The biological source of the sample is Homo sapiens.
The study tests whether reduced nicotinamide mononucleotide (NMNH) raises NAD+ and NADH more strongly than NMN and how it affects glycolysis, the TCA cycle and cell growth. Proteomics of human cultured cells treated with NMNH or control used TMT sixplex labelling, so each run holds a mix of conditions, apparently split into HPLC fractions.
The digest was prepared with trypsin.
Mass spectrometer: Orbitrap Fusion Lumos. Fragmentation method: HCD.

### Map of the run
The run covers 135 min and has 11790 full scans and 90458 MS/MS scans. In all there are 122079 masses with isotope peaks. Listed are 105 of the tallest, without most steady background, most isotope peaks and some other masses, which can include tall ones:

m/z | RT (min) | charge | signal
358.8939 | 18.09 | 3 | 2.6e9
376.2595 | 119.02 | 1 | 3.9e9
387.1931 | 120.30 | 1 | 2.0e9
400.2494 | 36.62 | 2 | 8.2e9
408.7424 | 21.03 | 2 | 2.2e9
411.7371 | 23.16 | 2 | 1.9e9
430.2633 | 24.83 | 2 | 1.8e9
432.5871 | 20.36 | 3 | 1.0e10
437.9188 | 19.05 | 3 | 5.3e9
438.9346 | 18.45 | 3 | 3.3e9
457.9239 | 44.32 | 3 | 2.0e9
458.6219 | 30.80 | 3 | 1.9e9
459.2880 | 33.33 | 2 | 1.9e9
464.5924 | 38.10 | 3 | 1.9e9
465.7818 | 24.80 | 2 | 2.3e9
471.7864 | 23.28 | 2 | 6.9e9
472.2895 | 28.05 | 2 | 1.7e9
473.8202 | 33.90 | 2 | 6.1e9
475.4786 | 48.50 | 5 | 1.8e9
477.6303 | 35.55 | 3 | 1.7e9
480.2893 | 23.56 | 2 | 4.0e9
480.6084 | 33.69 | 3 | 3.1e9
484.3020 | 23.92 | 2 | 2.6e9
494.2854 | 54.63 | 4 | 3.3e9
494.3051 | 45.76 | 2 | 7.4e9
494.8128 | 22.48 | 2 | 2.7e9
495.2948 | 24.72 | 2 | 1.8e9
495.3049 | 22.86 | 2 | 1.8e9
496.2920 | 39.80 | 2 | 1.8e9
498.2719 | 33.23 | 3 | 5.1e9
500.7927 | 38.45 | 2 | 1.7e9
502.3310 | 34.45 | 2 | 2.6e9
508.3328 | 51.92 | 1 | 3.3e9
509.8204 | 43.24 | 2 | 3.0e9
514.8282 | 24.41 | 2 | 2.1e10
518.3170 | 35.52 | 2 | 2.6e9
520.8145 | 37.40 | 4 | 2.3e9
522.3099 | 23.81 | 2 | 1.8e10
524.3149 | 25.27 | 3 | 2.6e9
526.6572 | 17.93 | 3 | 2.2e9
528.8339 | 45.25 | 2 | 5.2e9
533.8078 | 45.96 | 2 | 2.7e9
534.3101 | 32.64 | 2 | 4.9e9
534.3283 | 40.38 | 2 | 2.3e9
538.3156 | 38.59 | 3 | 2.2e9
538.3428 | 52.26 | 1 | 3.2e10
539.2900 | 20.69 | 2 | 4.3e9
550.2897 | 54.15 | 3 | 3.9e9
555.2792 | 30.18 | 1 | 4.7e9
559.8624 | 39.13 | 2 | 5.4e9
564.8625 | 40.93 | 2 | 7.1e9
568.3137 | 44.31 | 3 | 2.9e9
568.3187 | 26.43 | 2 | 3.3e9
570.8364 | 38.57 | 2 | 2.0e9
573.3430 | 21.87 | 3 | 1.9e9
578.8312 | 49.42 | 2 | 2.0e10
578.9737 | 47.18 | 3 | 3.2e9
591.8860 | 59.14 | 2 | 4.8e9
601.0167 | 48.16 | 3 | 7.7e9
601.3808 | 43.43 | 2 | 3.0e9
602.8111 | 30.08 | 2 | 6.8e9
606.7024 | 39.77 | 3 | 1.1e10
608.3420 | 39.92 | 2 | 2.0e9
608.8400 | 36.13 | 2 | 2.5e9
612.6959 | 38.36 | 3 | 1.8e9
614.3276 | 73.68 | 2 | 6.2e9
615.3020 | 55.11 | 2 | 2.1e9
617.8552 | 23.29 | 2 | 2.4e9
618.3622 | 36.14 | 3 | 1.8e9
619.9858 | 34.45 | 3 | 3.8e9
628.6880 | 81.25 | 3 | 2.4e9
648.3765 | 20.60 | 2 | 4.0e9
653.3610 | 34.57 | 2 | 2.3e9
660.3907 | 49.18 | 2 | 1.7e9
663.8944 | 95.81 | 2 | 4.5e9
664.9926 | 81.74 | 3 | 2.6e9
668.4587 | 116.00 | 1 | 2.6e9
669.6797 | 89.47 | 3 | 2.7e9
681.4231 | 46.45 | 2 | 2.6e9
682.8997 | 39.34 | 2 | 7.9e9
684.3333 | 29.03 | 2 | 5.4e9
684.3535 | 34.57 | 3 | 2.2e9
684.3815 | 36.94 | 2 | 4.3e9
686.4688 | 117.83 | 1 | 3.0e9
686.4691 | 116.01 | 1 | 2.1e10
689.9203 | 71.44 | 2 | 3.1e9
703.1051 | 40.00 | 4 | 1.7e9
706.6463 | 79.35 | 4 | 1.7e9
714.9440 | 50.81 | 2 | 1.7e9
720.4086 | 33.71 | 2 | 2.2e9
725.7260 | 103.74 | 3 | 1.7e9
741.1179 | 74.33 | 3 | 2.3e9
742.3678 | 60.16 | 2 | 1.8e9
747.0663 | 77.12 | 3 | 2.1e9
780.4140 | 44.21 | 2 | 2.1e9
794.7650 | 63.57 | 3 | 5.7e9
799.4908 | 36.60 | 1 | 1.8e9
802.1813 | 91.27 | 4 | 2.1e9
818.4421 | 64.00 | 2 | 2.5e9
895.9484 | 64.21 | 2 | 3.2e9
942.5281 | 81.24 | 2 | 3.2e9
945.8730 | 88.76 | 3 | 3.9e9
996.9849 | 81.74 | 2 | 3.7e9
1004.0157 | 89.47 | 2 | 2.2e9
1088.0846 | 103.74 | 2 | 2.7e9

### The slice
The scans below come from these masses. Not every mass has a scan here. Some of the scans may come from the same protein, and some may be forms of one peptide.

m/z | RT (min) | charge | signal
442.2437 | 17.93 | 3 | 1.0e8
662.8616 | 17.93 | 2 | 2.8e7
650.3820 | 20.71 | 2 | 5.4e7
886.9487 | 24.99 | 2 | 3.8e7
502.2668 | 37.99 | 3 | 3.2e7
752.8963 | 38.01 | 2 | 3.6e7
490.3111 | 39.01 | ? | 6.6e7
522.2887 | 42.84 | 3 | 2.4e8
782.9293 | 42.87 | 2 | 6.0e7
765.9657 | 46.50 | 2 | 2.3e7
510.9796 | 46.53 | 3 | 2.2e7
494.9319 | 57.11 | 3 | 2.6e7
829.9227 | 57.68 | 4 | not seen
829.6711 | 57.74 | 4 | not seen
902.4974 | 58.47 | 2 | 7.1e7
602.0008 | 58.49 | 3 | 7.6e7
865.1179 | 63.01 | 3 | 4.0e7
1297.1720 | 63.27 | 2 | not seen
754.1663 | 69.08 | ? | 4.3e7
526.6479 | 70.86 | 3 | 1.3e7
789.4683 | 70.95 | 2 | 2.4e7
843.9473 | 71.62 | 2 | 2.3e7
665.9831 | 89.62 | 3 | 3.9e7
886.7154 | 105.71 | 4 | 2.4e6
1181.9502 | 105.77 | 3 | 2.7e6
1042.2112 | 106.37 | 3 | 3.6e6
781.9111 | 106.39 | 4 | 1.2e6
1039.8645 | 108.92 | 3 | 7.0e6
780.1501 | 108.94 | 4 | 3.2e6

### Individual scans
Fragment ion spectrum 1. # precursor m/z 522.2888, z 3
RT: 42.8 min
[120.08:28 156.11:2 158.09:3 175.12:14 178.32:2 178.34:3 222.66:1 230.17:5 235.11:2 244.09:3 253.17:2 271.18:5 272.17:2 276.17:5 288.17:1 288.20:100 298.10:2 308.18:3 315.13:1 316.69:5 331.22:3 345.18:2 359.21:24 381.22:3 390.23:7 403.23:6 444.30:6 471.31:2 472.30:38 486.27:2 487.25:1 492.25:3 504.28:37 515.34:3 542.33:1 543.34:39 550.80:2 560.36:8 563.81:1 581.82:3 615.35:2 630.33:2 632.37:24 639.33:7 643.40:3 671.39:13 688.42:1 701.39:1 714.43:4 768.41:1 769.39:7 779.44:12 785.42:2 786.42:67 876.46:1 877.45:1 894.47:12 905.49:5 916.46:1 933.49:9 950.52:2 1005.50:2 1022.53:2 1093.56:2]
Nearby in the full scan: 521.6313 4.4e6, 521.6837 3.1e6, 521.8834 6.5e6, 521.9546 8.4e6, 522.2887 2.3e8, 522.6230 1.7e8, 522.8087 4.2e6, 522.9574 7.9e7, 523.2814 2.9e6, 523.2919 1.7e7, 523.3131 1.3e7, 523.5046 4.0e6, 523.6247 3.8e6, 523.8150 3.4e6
Labelled peaks:
175.12 → y(1)+
288.20 → y(2)+
504.28 → y(4)+
894.47 → y(7)+
671.39 → b(4)+
158.09 → y(1)-NH3+
271.18 → y(2)-NH3+
486.27 → y(4)-H2O+
487.25 → y(4)-NH3+
876.46 → y(7)-H2O+
877.45 → y(7)-NH3+
643.40 → a(4)+
230.17 → cleaved tag
Call: [+229.1629]-QEAILNYESLR (90%)
Source protein: GRIP and coiled-coil domain-containing protein 2 (GCC2, Q8IWJ2)

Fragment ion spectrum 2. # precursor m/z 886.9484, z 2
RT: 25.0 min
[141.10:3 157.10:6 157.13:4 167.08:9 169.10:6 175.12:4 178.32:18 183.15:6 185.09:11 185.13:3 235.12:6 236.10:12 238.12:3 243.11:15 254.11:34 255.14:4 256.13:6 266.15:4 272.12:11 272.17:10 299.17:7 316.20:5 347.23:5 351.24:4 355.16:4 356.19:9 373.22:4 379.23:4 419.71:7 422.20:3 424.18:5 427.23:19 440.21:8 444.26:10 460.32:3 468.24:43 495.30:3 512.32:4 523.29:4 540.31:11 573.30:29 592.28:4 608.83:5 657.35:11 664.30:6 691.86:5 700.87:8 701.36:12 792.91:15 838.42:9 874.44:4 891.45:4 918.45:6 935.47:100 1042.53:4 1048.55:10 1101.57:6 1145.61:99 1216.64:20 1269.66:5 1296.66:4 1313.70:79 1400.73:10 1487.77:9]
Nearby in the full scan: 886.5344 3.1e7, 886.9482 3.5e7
Labelled peaks:
175.12 → y(1)+
272.17 → y(2)+
373.22 → y(3)+
444.26 → y(4)+
573.30 → y(5)+
701.36 → y(6)+
468.24 → y(8)++
1048.55 → y(9)+
1145.61 → y(10)+
1216.64 → y(11)+
608.83 → y(11)++
1313.70 → y(12)+
657.35 → y(12)++
1400.73 → y(13)+
700.87 → y(13)++
1487.77 → y(14)+
792.91 → y(15)++
838.42 → b(9)+
255.14 → y(2)-NH3+
356.19 → y(3)-NH3+
427.23 → y(4)-NH3+
918.45 → y(8)-NH3+
1296.66 → y(12)-NH3+
691.86 → y(13)-H2O++
355.16 → b(4)-H2O+
141.10 → int PA-CO
157.10 → int SP-CO
167.08 → int SP-H2O
169.10 → int PA
185.09 → int SP
235.12 → int PH
238.12 → int SPA-H2O
254.11 → int SPS-H2O
256.13 → int SPA
266.15 → int PAP
272.12 → int SPS
379.23 → int PAPL
440.21 → int PSSPA
664.30 → int PHQEAT
Call: TSPSSPAPLPHQEATPR (99%)
Source protein: Anion exchange protein 2 (SLC4A2, P04920)

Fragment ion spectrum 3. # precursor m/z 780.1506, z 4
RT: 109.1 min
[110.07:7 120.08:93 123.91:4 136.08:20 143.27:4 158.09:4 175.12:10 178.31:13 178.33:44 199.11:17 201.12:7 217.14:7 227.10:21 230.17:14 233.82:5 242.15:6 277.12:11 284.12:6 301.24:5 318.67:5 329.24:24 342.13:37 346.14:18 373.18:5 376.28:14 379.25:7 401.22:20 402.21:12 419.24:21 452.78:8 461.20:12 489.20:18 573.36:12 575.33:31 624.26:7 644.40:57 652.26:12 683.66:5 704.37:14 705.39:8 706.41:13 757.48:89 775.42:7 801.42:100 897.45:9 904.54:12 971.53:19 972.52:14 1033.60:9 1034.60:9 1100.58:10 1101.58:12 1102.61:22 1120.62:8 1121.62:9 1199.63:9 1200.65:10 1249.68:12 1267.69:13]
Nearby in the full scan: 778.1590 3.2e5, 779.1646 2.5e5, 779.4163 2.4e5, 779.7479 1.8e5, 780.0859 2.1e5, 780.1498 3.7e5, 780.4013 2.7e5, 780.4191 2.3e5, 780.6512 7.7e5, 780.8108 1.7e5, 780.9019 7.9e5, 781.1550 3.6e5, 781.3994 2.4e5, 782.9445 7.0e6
Labelled peaks:
175.12 → y(1)+
419.24 → y(3)+
575.33 → y(5)+
704.37 → y(6)+
801.42 → y(7)+
401.22 → y(7)++
971.53 → y(9)+
1100.58 → y(10)+
1199.63 → y(11)+
329.24 → b(1)+
573.36 → b(3)+
644.40 → b(4)+
757.48 → b(5)+
904.54 → b(6)+
1033.60 → b(7)+
1120.62 → b(8)+
1267.69 → b(9)+
158.09 → y(1)-NH3+
402.21 → y(3)-NH3+
1102.61 → b(8)-H2O+
1249.68 → b(9)-H2O+
301.24 → a(1)+
199.11 → int PE-CO
227.10 → int PE
277.12 → int FE
284.12 → int PEG
342.13 → int PED
461.20 → int ESFP
489.20 → int FPED
652.26 → int PEDFY
120.08 → imm. F
136.08 → imm. Y
230.17 → cleaved tag
1101.58 → y(10)+ 13C
1121.62 → b(8)+ 13C
Call: [+229.1629]-VPFALFESFPEDFYVEGLPEGVPFR (99%)
Source protein: General transcription factor II-I (GTF2I, P78347)

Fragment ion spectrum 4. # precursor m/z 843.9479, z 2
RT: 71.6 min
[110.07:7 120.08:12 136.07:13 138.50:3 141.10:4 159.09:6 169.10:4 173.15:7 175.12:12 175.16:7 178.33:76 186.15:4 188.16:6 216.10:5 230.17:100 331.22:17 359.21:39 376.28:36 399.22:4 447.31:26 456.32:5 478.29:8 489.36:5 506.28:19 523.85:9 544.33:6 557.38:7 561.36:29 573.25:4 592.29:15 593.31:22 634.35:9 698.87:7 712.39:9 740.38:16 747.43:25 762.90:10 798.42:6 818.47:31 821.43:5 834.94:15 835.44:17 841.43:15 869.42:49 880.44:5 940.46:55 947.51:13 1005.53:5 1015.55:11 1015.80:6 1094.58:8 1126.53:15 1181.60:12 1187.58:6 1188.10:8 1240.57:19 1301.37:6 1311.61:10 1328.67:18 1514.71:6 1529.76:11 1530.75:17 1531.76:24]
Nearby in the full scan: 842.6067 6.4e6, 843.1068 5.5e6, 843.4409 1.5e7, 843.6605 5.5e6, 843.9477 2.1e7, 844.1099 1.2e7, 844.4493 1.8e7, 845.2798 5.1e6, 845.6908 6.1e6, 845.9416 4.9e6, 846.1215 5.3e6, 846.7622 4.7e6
Labelled peaks:
376.28 → y(1)+
447.31 → y(2)+
561.36 → y(3)+
747.43 → y(4)+
818.47 → y(5)+
947.51 → y(6)+
1094.58 → y(7)+
1181.60 → y(8)+
1328.67 → y(9)+
359.21 → b(1)+
506.28 → b(2)+
593.31 → b(3)+
740.38 → b(4)+
869.42 → b(5)+
940.46 → b(6)+
1126.53 → b(7)+
1240.57 → b(8)+
1311.61 → b(9)+
544.33 → y(3)-NH3+
331.22 → a(1)+
478.29 → a(2)+
841.43 → a(5)+
834.94 → prec-H2O++
835.44 → prec-NH3++
120.08 → imm. F
159.09 → imm. W
230.17 → cleaved tag
Call: [+229.1629]-EFSFEAWNAK[+229.1629] (99%)
Source protein: General transcription factor II-I (GTF2I, P78347)

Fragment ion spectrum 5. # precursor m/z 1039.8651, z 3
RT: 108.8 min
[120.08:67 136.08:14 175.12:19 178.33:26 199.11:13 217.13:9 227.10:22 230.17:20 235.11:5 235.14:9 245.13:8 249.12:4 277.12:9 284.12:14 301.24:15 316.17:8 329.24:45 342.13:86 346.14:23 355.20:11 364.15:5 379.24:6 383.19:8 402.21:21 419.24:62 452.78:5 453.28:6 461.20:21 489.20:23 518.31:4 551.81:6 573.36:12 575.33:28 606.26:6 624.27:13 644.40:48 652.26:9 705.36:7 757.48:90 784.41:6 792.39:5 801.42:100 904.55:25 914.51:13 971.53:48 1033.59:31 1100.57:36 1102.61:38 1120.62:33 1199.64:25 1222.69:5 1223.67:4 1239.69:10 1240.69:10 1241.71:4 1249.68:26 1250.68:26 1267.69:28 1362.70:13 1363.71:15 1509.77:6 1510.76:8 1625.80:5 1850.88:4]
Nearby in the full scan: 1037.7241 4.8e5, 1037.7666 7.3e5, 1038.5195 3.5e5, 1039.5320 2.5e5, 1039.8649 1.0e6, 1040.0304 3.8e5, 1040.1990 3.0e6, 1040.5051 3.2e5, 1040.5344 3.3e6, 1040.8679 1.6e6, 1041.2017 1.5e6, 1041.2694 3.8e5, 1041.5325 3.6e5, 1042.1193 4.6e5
Same neutral mass as scan 3, at another charge and at about the same time. The peaks in common include scan 3's b(9)+, y(1)+, y(3)+, y(5)+, y(7)+, y(9)+, y(10)+ and y(11)+.
Labelled peaks:
175.12 → y(1)+
419.24 → y(3)+
518.31 → y(4)+
575.33 → y(5)+
801.42 → y(7)+
914.51 → y(8)+
971.53 → y(9)+
1100.57 → y(10)+
1199.64 → y(11)+
1362.70 → y(12)+
1509.77 → y(13)+
1850.88 → y(16)+
329.24 → b(1)+
573.36 → b(3)+
644.40 → b(4)+
757.48 → b(5)+
904.55 → b(6)+
1033.59 → b(7)+
1120.62 → b(8)+
1267.69 → b(9)+
402.21 → y(3)-NH3+
1102.61 → b(8)-H2O+
1249.68 → b(9)-H2O+
301.24 → a(1)+
1239.69 → a(9)+
199.11 → int PE-CO
217.13 → int PF-CO
227.10 → int PE
235.11 → int SF
245.13 → int PF
249.12 → int FE-CO
277.12 → int FE
284.12 → int PEG
316.17 → int PFA
342.13 → int PED
346.14 → int FES-H2O
364.15 → int FES
383.19 → int PEGV
461.20 → int ESFP
489.20 → int FPED
652.26 → int PEDFY
705.36 → int PFALFE
120.08 → imm. F
136.08 → imm. Y
230.17 → cleaved tag
1240.69 → a(9)+ 13C
1250.68 → b(9)-H2O+ 13C
1363.71 → y(12)+ 13C
1510.76 → y(13)+ 13C
Call: [+229.1629]-VPFALFESFPEDFYVEGLPEGVPFR (99%)
Source protein: General transcription factor II-I (GTF2I, P78347)

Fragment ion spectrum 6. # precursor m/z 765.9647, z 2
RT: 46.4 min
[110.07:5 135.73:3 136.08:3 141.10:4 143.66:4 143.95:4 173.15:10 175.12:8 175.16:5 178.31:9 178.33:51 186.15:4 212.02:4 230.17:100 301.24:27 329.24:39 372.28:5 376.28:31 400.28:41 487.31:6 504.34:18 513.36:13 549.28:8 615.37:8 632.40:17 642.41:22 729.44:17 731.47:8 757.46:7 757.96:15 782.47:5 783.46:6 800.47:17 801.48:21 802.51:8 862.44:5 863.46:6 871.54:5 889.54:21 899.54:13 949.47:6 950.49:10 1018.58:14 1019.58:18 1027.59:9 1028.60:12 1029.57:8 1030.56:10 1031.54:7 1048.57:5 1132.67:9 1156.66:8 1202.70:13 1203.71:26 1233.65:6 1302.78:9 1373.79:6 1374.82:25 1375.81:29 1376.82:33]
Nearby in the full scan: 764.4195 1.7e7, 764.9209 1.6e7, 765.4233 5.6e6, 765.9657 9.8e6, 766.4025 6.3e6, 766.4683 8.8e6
Labelled peaks:
376.28 → y(1)+
504.34 → y(2)+
632.40 → y(3)+
731.47 → y(4)+
802.51 → y(5)+
889.54 → y(6)+
1018.58 → y(7)+
1202.70 → y(9)+
329.24 → b(1)+
400.28 → b(2)+
513.36 → b(3)+
642.41 → b(4)+
729.44 → b(5)+
800.47 → b(6)+
899.54 → b(7)+
1027.59 → b(8)+
487.31 → y(2)-NH3+
615.37 → y(3)-NH3+
782.47 → b(6)-H2O+
301.24 → a(1)+
372.28 → a(2)+
757.46 → prec-NH3++
230.17 → cleaved tag
1019.58 → y(7)+ 13C
Call: [+229.1629]-VAIESAVQQK[+229.1629] (99%)
Source protein: AT-rich interactive domain-containing protein 2 (ARID2, Q68CP9)

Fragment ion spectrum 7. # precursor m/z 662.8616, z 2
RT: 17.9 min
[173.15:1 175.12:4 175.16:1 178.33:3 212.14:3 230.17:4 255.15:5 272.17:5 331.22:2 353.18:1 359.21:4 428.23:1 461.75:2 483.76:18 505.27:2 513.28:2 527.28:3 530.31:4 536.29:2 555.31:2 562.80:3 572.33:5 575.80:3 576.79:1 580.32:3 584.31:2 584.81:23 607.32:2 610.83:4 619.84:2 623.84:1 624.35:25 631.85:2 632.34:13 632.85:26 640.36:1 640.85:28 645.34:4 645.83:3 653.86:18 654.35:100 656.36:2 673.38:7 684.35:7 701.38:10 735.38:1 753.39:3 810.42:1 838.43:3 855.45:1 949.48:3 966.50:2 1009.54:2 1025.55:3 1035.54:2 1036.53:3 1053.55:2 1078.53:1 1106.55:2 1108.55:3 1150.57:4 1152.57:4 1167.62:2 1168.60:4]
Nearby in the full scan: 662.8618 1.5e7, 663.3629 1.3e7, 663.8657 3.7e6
Labelled peaks:
175.12 → y(1)+
272.17 → y(2)+
624.35 → y(6)+
753.39 → y(7)+
966.50 → y(9)+
483.76 → y(9)++
359.21 → b(1)+
572.33 → b(3)+
701.38 → b(4)+
855.45 → b(6)+
428.23 → b(6)++
1053.55 → b(8)+
255.15 → y(2)-NH3+
607.32 → y(6)-NH3+
735.38 → y(7)-H2O+
949.48 → y(9)-NH3+
555.31 → b(3)-NH3+
684.35 → b(4)-NH3+
838.43 → b(6)-NH3+
1035.54 → b(8)-H2O+
1036.53 → b(8)-NH3+
331.22 → a(1)+
673.38 → a(4)+
1025.55 → a(8)+
653.86 → prec-H2O++
654.35 → prec-NH3++
353.18 → int PGPT
230.17 → cleaved tag
Call: [+229.1629]-EGREPGPTPR (99%)
Source protein: Anion exchange protein 2 (SLC4A2, P04920)

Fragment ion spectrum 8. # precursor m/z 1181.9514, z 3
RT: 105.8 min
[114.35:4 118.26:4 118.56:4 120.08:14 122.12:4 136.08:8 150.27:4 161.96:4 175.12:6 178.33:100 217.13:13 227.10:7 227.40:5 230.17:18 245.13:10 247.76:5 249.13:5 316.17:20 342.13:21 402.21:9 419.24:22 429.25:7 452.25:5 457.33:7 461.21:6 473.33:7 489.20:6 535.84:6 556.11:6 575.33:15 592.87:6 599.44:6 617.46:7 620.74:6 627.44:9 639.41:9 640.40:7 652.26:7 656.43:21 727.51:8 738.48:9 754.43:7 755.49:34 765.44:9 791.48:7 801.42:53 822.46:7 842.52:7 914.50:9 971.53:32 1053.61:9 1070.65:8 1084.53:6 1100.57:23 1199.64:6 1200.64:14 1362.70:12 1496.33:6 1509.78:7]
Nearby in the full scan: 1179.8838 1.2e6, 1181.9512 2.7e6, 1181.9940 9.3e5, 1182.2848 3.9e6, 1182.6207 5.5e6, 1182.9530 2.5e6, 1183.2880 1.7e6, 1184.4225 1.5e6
Relative to scan 5, the neutral mass is about 426.26 Da heavier. The peaks in common include that scan's y(5)+, y(7)+, y(8)+, y(9)+, y(10)+, y(11)+, y(12)+ and y(13)+. Shifted by that mass: scan 5's b(1)+ to 755.49 (b(5)+ here), b(4)+ to 1070.65 (b(8)+ here).
Labelled peaks:
175.12 → y(1)+
419.24 → y(3)+
575.33 → y(5)+
801.42 → y(7)+
914.50 → y(8)+
971.53 → y(9)+
1100.57 → y(10)+
1199.64 → y(11)+
1362.70 → y(12)+
1509.78 → y(13)+
656.43 → b(4)+
755.49 → b(5)+
1070.65 → b(8)+
535.84 → b(8)++
402.21 → y(3)-NH3+
639.41 → b(4)-NH3+
738.48 → b(5)-NH3+
1053.61 → b(8)-NH3+
217.13 → int PF-CO
227.10 → int PE
245.13 → int PF
316.17 → int PFA
342.13 → int PED
457.33 → int VK[+229.1629]
489.20 → int FPED
627.44 → int AVK[+229.1629]V
652.26 → int PEDFY
120.08 → imm. F
136.08 → imm. Y
230.17 → cleaved tag
Call: QAVK[+229.1629]VPFALFESFPEDFYVEGLPEGVPFR (90%)
Source protein: General transcription factor II-I (GTF2I, P78347)

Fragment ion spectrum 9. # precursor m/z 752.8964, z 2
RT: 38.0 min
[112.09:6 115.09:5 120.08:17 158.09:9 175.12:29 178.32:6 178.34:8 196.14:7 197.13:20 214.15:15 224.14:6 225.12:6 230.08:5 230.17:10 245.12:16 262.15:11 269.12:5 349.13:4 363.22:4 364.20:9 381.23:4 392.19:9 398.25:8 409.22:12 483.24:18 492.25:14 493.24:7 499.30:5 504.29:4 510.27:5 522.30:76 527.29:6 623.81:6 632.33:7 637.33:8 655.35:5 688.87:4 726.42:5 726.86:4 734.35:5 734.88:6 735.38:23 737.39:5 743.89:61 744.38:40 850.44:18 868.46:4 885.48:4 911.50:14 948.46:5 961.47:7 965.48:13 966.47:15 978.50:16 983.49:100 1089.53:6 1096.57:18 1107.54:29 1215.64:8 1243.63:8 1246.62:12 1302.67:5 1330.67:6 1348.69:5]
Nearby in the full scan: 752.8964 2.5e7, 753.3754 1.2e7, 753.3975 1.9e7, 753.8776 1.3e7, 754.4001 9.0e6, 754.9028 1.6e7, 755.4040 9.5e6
Labelled peaks:
175.12 → y(1)+
262.15 → y(2)+
409.22 → y(3)+
522.30 → y(4)+
637.33 → y(5)+
850.44 → y(7)+
978.50 → y(8)+
1107.54 → y(9)+
632.33 → y(10)++
688.87 → y(11)++
398.25 → b(3)+
527.29 → b(4)+
655.35 → b(5)+
868.46 → b(7)+
983.49 → b(8)+
492.25 → b(8)++
1096.57 → b(9)+
1243.63 → b(10)+
1330.67 → b(11)+
158.09 → y(1)-NH3+
245.12 → y(2)-NH3+
392.19 → y(3)-NH3+
504.29 → y(4)-H2O+
734.35 → y(6)-NH3+
961.47 → y(8)-NH3+
1089.53 → y(9)-H2O+
1246.62 → y(10)-NH3+
623.81 → y(10)-NH3++
224.14 → b(2)-H2O+
225.12 → b(2)-NH3+
381.23 → b(3)-NH3+
510.27 → b(4)-NH3+
737.39 → b(6)-NH3+
965.48 → b(8)-H2O+
966.47 → b(8)-NH3+
483.24 → b(8)-H2O++
214.15 → a(2)+
499.30 → a(4)+
1215.64 → a(10)+
743.89 → prec-H2O++
744.38 → prec-NH3++
230.08 → int ND
112.09 → imm. R-NH3
120.08 → imm. F
Call: QLREQVNDLFSR (99%)
Source protein: General transcription factor II-I (GTF2I, P78347) (or a close relative)

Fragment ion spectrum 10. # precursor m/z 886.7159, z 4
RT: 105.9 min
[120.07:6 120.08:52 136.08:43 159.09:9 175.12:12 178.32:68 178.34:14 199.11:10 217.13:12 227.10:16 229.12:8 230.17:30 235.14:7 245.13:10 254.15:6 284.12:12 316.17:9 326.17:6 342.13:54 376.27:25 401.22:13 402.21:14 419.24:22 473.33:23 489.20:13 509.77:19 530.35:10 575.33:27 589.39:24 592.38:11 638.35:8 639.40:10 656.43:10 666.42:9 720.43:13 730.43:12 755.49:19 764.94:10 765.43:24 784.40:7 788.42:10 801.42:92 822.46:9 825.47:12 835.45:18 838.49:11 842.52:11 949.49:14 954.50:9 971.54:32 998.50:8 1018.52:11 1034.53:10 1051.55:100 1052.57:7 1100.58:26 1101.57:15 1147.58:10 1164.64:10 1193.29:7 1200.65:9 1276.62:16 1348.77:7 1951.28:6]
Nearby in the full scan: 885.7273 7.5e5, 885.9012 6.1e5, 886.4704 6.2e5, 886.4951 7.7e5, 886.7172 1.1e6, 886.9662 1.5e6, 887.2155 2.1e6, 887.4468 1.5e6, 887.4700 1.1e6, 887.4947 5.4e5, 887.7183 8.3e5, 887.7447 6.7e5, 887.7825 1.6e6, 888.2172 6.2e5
The same neutral mass as scan 8, at another charge and at about the same time. Recurring here: scan 8's b(4)+, b(5)+, y(1)+, y(3)+, y(5)+, y(7)+, y(9)+ and y(10)+.
Labelled peaks:
175.12 → y(1)+
419.24 → y(3)+
575.33 → y(5)+
801.42 → y(7)+
401.22 → y(7)++
971.54 → y(9)+
1100.58 → y(10)+
656.43 → b(4)+
755.49 → b(5)+
592.38 → b(9)++
730.43 → b(11)++
402.21 → y(3)-NH3+
784.40 → y(7)-NH3+
954.50 → y(9)-NH3+
639.40 → b(4)-NH3+
764.94 → b(12)-H2O++
765.43 → b(12)-NH3++
254.15 → int GVP
284.12 → int PEG
316.17 → int PFA
342.13 → int PED
489.20 → int FPED
120.08 → imm. F
136.08 → imm. Y
230.17 → cleaved tag
Call: QAVK[+229.1629]VPFALFESFPEDFYVEGLPEGVPFR (90%)
Source protein: General transcription factor II-I (GTF2I, P78347)

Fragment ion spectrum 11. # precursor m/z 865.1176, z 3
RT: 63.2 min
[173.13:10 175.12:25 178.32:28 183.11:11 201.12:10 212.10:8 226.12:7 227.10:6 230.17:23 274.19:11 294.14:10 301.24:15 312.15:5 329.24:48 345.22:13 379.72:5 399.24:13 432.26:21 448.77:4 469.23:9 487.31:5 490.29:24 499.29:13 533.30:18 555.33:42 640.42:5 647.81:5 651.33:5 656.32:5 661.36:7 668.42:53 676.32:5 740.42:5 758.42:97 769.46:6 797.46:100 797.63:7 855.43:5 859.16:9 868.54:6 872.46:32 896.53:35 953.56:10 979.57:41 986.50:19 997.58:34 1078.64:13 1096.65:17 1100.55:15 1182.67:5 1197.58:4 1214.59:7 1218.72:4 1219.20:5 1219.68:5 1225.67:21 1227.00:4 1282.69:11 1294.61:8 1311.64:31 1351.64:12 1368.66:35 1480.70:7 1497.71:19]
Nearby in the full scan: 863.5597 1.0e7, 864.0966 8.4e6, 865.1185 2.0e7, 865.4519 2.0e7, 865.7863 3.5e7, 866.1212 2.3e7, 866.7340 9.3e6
Labelled peaks:
175.12 → y(1)+
274.19 → y(2)+
345.22 → y(3)+
432.26 → y(4)+
533.30 → y(5)+
661.36 → y(6)+
758.42 → y(7)+
379.72 → y(7)++
872.46 → y(8)+
986.50 → y(9)+
1100.55 → y(10)+
1214.59 → y(11)+
1311.64 → y(12)+
656.32 → y(12)++
1368.66 → y(13)+
1497.71 → y(14)+
329.24 → b(1)+
555.33 → b(3)+
668.42 → b(4)+
797.46 → b(5)+
896.53 → b(6)+
997.58 → b(7)+
1096.65 → b(8)+
855.43 → y(8)-NH3+
1294.61 → y(12)-NH3+
647.81 → y(12)-NH3++
1351.64 → y(13)-NH3+
676.32 → y(13)-NH3++
979.57 → b(7)-H2O+
1078.64 → b(8)-H2O+
301.24 → a(1)+
640.42 → a(4)+
769.46 → a(5)+
173.13 → int VT-CO
183.11 → int VT-H2O
201.12 → int VT
212.10 → int PN
226.12 → int PQ
227.10 → int PE
469.23 → int PEIE
230.17 → cleaved tag
Call: [+229.1629]-VPEIEVTVEGPNNNNPQTSAVR (99%)
Source protein: General transcription factor II-I (GTF2I, P78347)

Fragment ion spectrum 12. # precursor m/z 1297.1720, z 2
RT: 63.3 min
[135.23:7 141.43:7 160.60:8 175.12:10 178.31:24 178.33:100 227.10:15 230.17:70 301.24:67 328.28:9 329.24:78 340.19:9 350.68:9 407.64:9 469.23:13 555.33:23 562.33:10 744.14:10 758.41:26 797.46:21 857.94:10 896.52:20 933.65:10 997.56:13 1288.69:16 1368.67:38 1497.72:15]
The same neutral mass as scan 11, at another charge and at about the same time. The peaks in common include that scan's b(3)+, b(5)+, b(6)+, b(7)+, y(1)+, y(7)+, y(13)+ and y(14)+.
Labelled peaks:
175.12 → y(1)+
758.41 → y(7)+
1368.67 → y(13)+
1497.72 → y(14)+
329.24 → b(1)+
555.33 → b(3)+
797.46 → b(5)+
896.52 → b(6)+
997.56 → b(7)+
301.24 → a(1)+
227.10 → int PE
469.23 → int PEIE
230.17 → cleaved tag
Call: [+229.1629]-VPEIEVTVEGPNNNNPQTSAVR (90%)
Source protein: General transcription factor II-I (GTF2I, P78347)

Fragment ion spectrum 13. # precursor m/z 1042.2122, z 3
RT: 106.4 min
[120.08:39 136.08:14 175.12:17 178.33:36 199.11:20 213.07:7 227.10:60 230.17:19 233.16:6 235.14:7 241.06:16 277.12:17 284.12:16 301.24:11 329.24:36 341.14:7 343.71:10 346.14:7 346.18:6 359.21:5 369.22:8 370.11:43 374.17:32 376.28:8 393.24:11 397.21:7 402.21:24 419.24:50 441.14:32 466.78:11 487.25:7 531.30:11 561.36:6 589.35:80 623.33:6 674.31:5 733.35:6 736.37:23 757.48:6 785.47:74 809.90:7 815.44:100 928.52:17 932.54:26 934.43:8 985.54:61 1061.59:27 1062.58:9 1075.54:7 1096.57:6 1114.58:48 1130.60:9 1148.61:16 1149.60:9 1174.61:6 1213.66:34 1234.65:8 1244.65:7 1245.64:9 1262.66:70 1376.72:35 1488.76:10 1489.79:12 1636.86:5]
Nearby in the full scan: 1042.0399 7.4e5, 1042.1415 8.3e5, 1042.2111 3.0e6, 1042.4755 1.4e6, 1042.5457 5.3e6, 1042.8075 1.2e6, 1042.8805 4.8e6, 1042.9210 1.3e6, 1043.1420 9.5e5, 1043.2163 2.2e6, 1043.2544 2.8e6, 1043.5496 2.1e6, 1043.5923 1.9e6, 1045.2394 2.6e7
Labelled peaks:
175.12 → y(1)+
419.24 → y(3)+
815.44 → y(7)+
928.52 → y(8)+
985.54 → y(9)+
1114.58 → y(10)+
1213.66 → y(11)+
1376.72 → y(12)+
1489.79 → y(13)+
1636.86 → y(14)+
329.24 → b(1)+
589.35 → b(3)+
785.47 → b(5)+
932.54 → b(6)+
1061.59 → b(7)+
1148.61 → b(8)+
1262.66 → b(9)+
1488.76 → b(11)+
402.21 → y(3)-NH3+
1096.57 → y(10)-H2O+
1130.60 → b(8)-H2O+
1244.65 → b(9)-H2O+
1245.64 → b(9)-NH3+
301.24 → a(1)+
561.36 → a(3)+
757.48 → a(5)+
199.11 → int PE-CO
227.10 → int PE
277.12 → int FE
284.12 → int PEG
341.14 → int NPE
374.17 → int PEF
397.21 → int EGLP
487.25 → int PEFL
674.31 → int PVFESN
733.35 → int PYPVFE
120.08 → imm. F
136.08 → imm. Y
230.17 → cleaved tag
Call: [+229.1629]-VPYPVFESNPEFLYVEGLPEGIPFR (99%)
Source protein: General transcription factor II-I (GTF2I, P78347)

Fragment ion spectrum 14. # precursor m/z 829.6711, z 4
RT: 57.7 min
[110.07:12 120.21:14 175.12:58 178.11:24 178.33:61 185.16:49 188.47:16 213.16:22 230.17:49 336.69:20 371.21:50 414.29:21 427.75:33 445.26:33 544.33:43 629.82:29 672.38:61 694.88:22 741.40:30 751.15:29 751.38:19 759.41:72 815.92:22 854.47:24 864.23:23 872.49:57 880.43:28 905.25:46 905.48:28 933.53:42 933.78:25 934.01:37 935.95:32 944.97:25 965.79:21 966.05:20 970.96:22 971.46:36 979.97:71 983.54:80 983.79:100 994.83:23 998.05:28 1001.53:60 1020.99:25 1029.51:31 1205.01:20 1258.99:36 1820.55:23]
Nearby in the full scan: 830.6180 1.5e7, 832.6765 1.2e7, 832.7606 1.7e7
Labelled peaks:
175.12 → y(1)+
751.38 → y(13)++
815.92 → y(14)++
880.43 → y(15)++
979.97 → y(17)++
1029.51 → y(18)++
445.26 → b(2)+
544.33 → b(3)+
672.38 → b(4)+
759.41 → b(5)+
872.49 → b(6)+
1001.53 → b(7)+
935.95 → y(16)-NH3++
970.96 → y(17)-H2O++
971.46 → y(17)-NH3++
1020.99 → y(18)-NH3++
741.40 → b(5)-H2O+
983.54 → b(7)-H2O+
230.17 → cleaved tag
Call: [+229.1629]-SQVQSLEQEVAQEEGTSQALREEAQRR (90%)
Source protein: Centrosomal protein of 85 kDa (CEP85, Q6P2H3)

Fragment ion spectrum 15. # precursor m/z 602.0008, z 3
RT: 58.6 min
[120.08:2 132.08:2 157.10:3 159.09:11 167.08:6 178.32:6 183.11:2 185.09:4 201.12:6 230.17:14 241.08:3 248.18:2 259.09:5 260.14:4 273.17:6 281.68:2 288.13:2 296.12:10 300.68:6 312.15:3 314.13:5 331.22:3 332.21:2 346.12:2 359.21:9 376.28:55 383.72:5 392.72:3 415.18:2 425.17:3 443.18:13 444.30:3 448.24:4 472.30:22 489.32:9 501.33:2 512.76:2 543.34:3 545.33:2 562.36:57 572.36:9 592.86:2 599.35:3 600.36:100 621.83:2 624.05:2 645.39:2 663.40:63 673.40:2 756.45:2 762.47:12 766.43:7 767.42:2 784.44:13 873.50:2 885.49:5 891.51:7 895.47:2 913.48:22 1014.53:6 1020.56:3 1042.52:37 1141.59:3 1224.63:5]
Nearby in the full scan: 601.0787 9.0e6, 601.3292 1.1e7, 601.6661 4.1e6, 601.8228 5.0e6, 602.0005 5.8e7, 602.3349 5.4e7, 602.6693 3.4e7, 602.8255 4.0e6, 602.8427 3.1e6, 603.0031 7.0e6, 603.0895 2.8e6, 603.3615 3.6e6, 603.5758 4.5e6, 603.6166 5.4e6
Labelled peaks:
376.28 → y(1)+
562.36 → y(2)+
281.68 → y(2)++
663.40 → y(3)+
332.21 → y(3)++
762.47 → y(4)+
891.51 → y(5)+
1020.56 → y(6)+
359.21 → b(1)+
472.30 → b(2)+
600.36 → b(3)+
784.44 → b(5)+
913.48 → b(6)+
1042.52 → b(7)+
1141.59 → b(8)+
545.33 → y(2)-NH3+
273.17 → y(2)-NH3++
645.39 → y(3)-H2O+
873.50 → y(5)-H2O+
766.43 → b(5)-H2O+
767.42 → b(5)-NH3+
895.47 → b(6)-H2O+
1224.63 → b(9)-H2O+
331.22 → a(1)+
444.30 → a(2)+
572.36 → a(3)+
756.45 → a(5)+
885.49 → a(6)+
1014.53 → a(7)+
157.10 → int PS-CO
167.08 → int PS-H2O
183.11 → int VT-H2O
185.09 → int PS
201.12 → int VT
241.08 → int EE-H2O
259.09 → int EE
260.14 → int TW-CO
288.13 → int TW
296.12 → int PSE-H2O
314.13 → int PSE
346.12 → int SEE
443.18 → int PSEE
159.09 → imm. W
230.17 → cleaved tag
Call: [+229.1629]-ELQPSEEVTWK[+229.1629] (99%)
Source protein: NADH dehydrogenase [ubiquinone] 1 beta subcomplex subunit 1 (NDUFB1, O75438)

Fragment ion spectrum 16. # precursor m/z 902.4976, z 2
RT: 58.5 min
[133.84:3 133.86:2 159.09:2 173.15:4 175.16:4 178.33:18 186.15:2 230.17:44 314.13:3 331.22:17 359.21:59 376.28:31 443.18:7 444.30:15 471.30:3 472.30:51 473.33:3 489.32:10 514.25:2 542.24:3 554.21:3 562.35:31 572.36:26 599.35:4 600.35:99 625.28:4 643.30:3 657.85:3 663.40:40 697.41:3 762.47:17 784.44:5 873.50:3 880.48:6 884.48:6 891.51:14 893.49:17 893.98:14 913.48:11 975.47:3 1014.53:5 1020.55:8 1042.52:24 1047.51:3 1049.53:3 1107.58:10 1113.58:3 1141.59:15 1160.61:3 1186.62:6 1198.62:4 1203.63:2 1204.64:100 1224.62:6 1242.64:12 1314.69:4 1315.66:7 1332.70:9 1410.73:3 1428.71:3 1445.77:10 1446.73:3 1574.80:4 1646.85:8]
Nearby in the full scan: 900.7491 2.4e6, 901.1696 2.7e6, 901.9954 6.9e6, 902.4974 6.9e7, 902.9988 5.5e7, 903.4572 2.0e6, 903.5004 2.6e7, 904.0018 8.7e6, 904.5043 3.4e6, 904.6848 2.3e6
Same neutral mass as scan 15, at another charge and at about the same time. Shared peaks include that scan's b(7)+, b(8)+, y(1)+, y(2)+, y(3)+, y(4)+, y(5)+ and y(6)+.
Labelled peaks:
376.28 → y(1)+
562.35 → y(2)+
663.40 → y(3)+
762.47 → y(4)+
891.51 → y(5)+
1020.55 → y(6)+
1107.58 → y(7)+
1204.64 → y(8)+
1332.70 → y(9)+
1445.77 → y(10)+
359.21 → b(1)+
472.30 → b(2)+
600.35 → b(3)+
697.41 → b(4)+
784.44 → b(5)+
913.48 → b(6)+
1042.52 → b(7)+
1141.59 → b(8)+
1242.64 → b(9)+
1428.71 → b(10)+
873.50 → y(5)-H2O+
1186.62 → y(8)-H2O+
1314.69 → y(9)-H2O+
1315.66 → y(9)-NH3+
657.85 → y(9)-H2O++
1224.62 → b(9)-H2O+
331.22 → a(1)+
444.30 → a(2)+
572.36 → a(3)+
1014.53 → a(7)+
893.49 → prec-H2O++
893.98 → prec-NH3++
314.13 → int PSE
443.18 → int PSEE
542.24 → int PSEEV
159.09 → imm. W
230.17 → cleaved tag
Call: [+229.1629]-ELQPSEEVTWK[+229.1629] (99%)
Source protein: NADH dehydrogenase [ubiquinone] 1 beta subcomplex subunit 1 (NDUFB1, O75438)

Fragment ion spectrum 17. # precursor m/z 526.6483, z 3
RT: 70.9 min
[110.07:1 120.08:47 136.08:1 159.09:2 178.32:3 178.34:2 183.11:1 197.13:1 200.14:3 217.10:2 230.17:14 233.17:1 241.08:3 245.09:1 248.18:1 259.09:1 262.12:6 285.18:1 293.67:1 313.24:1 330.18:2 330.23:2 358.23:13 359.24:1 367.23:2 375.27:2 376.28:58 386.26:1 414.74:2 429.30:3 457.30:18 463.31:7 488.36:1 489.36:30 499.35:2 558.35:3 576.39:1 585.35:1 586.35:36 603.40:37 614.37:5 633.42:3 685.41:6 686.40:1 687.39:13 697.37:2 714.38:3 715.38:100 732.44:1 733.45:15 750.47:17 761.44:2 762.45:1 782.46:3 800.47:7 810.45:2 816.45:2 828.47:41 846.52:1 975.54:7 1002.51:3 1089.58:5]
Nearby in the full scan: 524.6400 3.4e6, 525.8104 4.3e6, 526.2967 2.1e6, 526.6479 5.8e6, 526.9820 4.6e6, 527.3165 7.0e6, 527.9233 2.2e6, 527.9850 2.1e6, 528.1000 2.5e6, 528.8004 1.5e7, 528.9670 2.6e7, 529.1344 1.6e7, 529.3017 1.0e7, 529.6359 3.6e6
Labelled peaks:
376.28 → y(1)+
489.36 → y(2)+
603.40 → y(3)+
750.47 → y(4)+
358.23 → b(1)+
457.30 → b(2)+
715.38 → b(4)+
828.47 → b(5)+
975.54 → b(6)+
1089.58 → b(7)+
733.45 → y(4)-NH3+
367.23 → y(4)-NH3++
846.52 → y(5)-NH3+
697.37 → b(4)-H2O+
810.45 → b(5)-H2O+
330.23 → a(1)+
429.30 → a(2)+
558.35 → a(3)+
687.39 → a(4)+
800.47 → a(5)+
241.08 → int EE-H2O
259.09 → int EE
262.12 → int FN
120.08 → imm. F
230.17 → cleaved tag
Call: [+229.1629]-QVEEIFNLK[+229.1629] (99%)
Source protein: General transcription factor II-I (GTF2I, P78347)

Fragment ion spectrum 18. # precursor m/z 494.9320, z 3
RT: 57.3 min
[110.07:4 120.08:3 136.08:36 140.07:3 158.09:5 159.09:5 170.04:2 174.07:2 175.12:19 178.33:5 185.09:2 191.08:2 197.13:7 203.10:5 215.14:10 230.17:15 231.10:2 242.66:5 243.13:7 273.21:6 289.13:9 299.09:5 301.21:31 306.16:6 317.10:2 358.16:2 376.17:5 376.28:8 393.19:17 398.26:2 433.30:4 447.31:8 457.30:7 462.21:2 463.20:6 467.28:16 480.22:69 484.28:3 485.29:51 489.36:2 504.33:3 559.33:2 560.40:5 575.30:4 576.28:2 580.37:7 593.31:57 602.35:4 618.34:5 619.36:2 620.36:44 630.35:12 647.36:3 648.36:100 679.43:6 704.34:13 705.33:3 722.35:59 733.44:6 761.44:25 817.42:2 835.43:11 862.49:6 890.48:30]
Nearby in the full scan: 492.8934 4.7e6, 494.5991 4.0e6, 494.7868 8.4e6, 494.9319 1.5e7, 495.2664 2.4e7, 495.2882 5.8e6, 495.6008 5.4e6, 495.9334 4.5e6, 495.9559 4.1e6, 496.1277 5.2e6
Labelled peaks:
175.12 → y(1)+
306.16 → y(2)+
393.19 → y(3)+
480.22 → y(4)+
593.31 → y(5)+
722.35 → y(6)+
835.43 → y(7)+
301.21 → b(1)+
398.26 → b(2)+
485.29 → b(3)+
648.36 → b(4)+
761.44 → b(5)+
890.48 → b(6)+
158.09 → y(1)-NH3+
289.13 → y(2)-NH3+
376.17 → y(3)-NH3+
462.21 → y(4)-H2O+
463.20 → y(4)-NH3+
575.30 → y(5)-H2O+
576.28 → y(5)-NH3+
704.34 → y(6)-H2O+
817.42 → y(7)-H2O+
467.28 → b(3)-H2O+
630.35 → b(4)-H2O+
273.21 → a(1)+
457.30 → a(3)+
620.36 → a(4)+
733.44 → a(5)+
862.49 → a(6)+
185.09 → int PS
215.14 → int LE-CO
243.13 → int LE
136.08 → imm. Y
230.17 → cleaved tag
Call: [+229.1629]-APSYLEISSMR (99%)
Source protein: General transcription factor II-I (GTF2I, P78347)

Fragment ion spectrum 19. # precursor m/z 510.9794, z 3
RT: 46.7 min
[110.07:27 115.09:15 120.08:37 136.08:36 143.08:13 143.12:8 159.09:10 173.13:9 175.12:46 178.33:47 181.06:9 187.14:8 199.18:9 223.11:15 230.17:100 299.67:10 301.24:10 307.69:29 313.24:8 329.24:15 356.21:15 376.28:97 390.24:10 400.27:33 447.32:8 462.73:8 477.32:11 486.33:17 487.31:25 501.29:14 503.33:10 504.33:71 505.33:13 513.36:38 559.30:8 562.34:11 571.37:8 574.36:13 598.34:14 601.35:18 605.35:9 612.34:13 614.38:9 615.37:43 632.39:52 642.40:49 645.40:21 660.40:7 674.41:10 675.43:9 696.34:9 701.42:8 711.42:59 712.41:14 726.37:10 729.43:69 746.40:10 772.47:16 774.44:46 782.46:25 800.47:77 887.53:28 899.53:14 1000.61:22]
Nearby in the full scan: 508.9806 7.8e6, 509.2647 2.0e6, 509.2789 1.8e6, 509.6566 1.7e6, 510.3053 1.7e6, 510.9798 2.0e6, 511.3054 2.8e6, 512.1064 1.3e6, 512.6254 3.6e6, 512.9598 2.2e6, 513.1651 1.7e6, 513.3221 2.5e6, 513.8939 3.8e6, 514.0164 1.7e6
Same neutral mass as scan 6, in a different charge state and at about the same time. Shared peaks include that scan's b(3)+, b(4)+, b(5)+, b(6)+, b(7)+, y(1)+, y(2)+ and y(3)+.
Labelled peaks:
376.28 → y(1)+
504.33 → y(2)+
632.39 → y(3)+
329.24 → b(1)+
400.27 → b(2)+
513.36 → b(3)+
642.40 → b(4)+
729.43 → b(5)+
800.47 → b(6)+
899.53 → b(7)+
486.33 → y(2)-H2O+
487.31 → y(2)-NH3+
614.38 → y(3)-H2O+
615.37 → y(3)-NH3+
711.42 → b(5)-H2O+
782.46 → b(6)-H2O+
301.24 → a(1)+
772.47 → a(6)+
230.17 → cleaved tag
Call: [+229.1629]-VAIESAVQQK[+229.1629] (99%)
Source protein: AT-rich interactive domain-containing protein 2 (ARID2, Q68CP9)

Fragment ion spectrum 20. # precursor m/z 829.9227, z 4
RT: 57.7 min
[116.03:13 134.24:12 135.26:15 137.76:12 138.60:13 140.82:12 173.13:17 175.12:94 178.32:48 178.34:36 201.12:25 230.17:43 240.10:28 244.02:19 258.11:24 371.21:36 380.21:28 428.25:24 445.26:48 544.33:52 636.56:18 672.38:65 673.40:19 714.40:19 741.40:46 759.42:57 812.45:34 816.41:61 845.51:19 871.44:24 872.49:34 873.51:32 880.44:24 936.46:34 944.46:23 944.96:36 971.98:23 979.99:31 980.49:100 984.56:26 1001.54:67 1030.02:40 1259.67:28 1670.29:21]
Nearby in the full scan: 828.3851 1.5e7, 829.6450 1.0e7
Labelled peaks:
175.12 → y(1)+
880.44 → y(15)++
944.46 → y(16)++
979.99 → y(17)++
445.26 → b(2)+
544.33 → b(3)+
672.38 → b(4)+
759.42 → b(5)+
872.49 → b(6)+
1001.54 → b(7)+
871.44 → y(15)-H2O++
741.40 → b(5)-H2O+
428.25 → int VQSL
230.17 → cleaved tag
944.96 → y(16)++ 13C
980.49 → y(17)++ 13C
Call: [+229.1629]-SQVQSLEQEVAQEEGTSQALREEAQRR picked at isotope +1 (80%) / [+229.1629]-SQVQSLEQEVAQEEGTSQALREEAQ[+0.9840]RR (5%)
Either deamidation, or the instrument picked a heavier isotope.
Source protein: Centrosomal protein of 85 kDa (CEP85, Q6P2H3)

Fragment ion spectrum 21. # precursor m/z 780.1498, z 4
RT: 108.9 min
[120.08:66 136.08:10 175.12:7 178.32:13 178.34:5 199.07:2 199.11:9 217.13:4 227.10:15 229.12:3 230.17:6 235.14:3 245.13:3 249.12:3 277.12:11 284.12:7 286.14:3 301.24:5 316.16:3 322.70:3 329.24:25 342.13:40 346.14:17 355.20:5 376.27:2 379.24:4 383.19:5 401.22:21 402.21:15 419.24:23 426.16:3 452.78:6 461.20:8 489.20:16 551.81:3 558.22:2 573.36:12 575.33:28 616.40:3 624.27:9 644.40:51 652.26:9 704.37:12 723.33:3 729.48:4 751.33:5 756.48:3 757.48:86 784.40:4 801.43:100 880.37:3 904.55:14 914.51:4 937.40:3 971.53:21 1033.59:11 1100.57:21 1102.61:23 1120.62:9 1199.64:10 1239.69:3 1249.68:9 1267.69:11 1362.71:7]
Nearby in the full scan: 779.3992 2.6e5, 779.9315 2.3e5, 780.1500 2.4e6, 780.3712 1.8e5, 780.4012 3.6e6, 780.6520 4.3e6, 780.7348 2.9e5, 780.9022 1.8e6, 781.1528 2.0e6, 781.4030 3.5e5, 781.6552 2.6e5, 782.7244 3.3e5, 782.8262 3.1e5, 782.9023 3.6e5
Same precursor as scan 3 and at about the same time. Shared peaks include that scan's y(3)+, y(5)+, y(6)+, y(7)+, y(7)++, y(9)+, y(10)+ and y(11)+.
Labelled peaks:
175.12 → y(1)+
419.24 → y(3)+
575.33 → y(5)+
704.37 → y(6)+
801.43 → y(7)+
401.22 → y(7)++
914.51 → y(8)+
971.53 → y(9)+
1100.57 → y(10)+
1199.64 → y(11)+
1362.71 → y(12)+
329.24 → b(1)+
573.36 → b(3)+
644.40 → b(4)+
757.48 → b(5)+
904.55 → b(6)+
1033.59 → b(7)+
1120.62 → b(8)+
1267.69 → b(9)+
402.21 → y(3)-NH3+
784.40 → y(7)-NH3+
1102.61 → b(8)-H2O+
1249.68 → b(9)-H2O+
301.24 → a(1)+
616.40 → a(4)+
729.48 → a(5)+
199.11 → int PE-CO
217.13 → int PF-CO
227.10 → int PE
229.12 → int VE
245.13 → int PF
249.12 → int FE-CO
277.12 → int FE
284.12 → int PEG
286.14 → int VEG
316.16 → int PFA
342.13 → int PED
383.19 → int PEGV
426.16 → int DFY
461.20 → int ESFP
489.20 → int FPED
652.26 → int PEDFY
751.33 → int PEDFYV
120.08 → imm. F
136.08 → imm. Y
230.17 → cleaved tag
Call: [+229.1629]-VPFALFESFPEDFYVEGLPEGVPFR (99%)
Source protein: General transcription factor II-I (GTF2I, P78347)

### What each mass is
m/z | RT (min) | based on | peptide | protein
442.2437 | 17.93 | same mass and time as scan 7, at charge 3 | [+229.1629]-EGREPGPTPR | SLC4A2
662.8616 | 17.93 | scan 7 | [+229.1629]-EGREPGPTPR | SLC4A2
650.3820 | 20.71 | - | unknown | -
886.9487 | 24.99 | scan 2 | TSPSSPAPLPHQEATPR | SLC4A2
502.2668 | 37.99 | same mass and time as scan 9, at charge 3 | QLREQVNDLFSR | GTF2I (or a close relative)
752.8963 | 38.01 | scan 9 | QLREQVNDLFSR | GTF2I (or a close relative)
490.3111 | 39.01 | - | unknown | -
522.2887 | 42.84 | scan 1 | [+229.1629]-QEAILNYESLR | GCC2
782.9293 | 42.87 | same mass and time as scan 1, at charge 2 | [+229.1629]-QEAILNYESLR | GCC2
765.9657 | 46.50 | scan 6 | [+229.1629]-VAIESAVQQK[+229.1629] | ARID2
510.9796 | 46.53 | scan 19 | [+229.1629]-VAIESAVQQK[+229.1629] | ARID2
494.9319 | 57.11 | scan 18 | [+229.1629]-APSYLEISSMR | GTF2I
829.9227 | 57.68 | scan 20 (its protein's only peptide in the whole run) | [+229.1629]-SQVQSLEQEVAQEEGTSQALREEAQRR picked at isotope +1 (uncertain) | CEP85 (rests on one peptide)
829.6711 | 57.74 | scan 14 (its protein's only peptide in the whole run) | [+229.1629]-SQVQSLEQEVAQEEGTSQALREEAQRR | CEP85 (rests on one peptide)
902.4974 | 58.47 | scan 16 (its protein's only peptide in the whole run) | [+229.1629]-ELQPSEEVTWK[+229.1629] | NDUFB1 (rests on one peptide)
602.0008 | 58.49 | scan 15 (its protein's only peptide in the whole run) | [+229.1629]-ELQPSEEVTWK[+229.1629] | NDUFB1 (rests on one peptide)
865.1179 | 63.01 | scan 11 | [+229.1629]-VPEIEVTVEGPNNNNPQTSAVR | GTF2I
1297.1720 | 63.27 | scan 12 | [+229.1629]-VPEIEVTVEGPNNNNPQTSAVR | GTF2I
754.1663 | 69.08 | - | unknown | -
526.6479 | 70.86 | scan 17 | [+229.1629]-QVEEIFNLK[+229.1629] | GTF2I
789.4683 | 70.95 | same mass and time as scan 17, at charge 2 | [+229.1629]-QVEEIFNLK[+229.1629] | GTF2I
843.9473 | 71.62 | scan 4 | [+229.1629]-EFSFEAWNAK[+229.1629] | GTF2I
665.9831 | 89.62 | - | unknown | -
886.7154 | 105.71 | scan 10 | QAVK[+229.1629]VPFALFESFPEDFYVEGLPEGVPFR | GTF2I
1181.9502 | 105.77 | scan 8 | QAVK[+229.1629]VPFALFESFPEDFYVEGLPEGVPFR | GTF2I
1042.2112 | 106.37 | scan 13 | [+229.1629]-VPYPVFESNPEFLYVEGLPEGIPFR | GTF2I
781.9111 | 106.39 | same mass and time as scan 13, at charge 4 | [+229.1629]-VPYPVFESNPEFLYVEGLPEGIPFR | GTF2I
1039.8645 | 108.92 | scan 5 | [+229.1629]-VPFALFESFPEDFYVEGLPEGVPFR | GTF2I
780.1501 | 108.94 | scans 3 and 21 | [+229.1629]-VPFALFESFPEDFYVEGLPEGVPFR | GTF2I

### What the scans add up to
- Scans 2 and 7: 2 peptides of Anion exchange protein 2 (SLC4A2, P04920). These scans cover residues 169-185 and 302-311 of its 1241 residues.
- Scans 3, 4, 5, 8, 9, 10, 11, 12, 13, 17, 18 and 21: 8 peptides of General transcription factor II-I (GTF2I, P78347). These scans cover residues 574-582, 595-619, 681-702, 720-729, 753-781, 867-878 and 917-927 of its 998 residues. 1 of the peptides could also come from a close relative.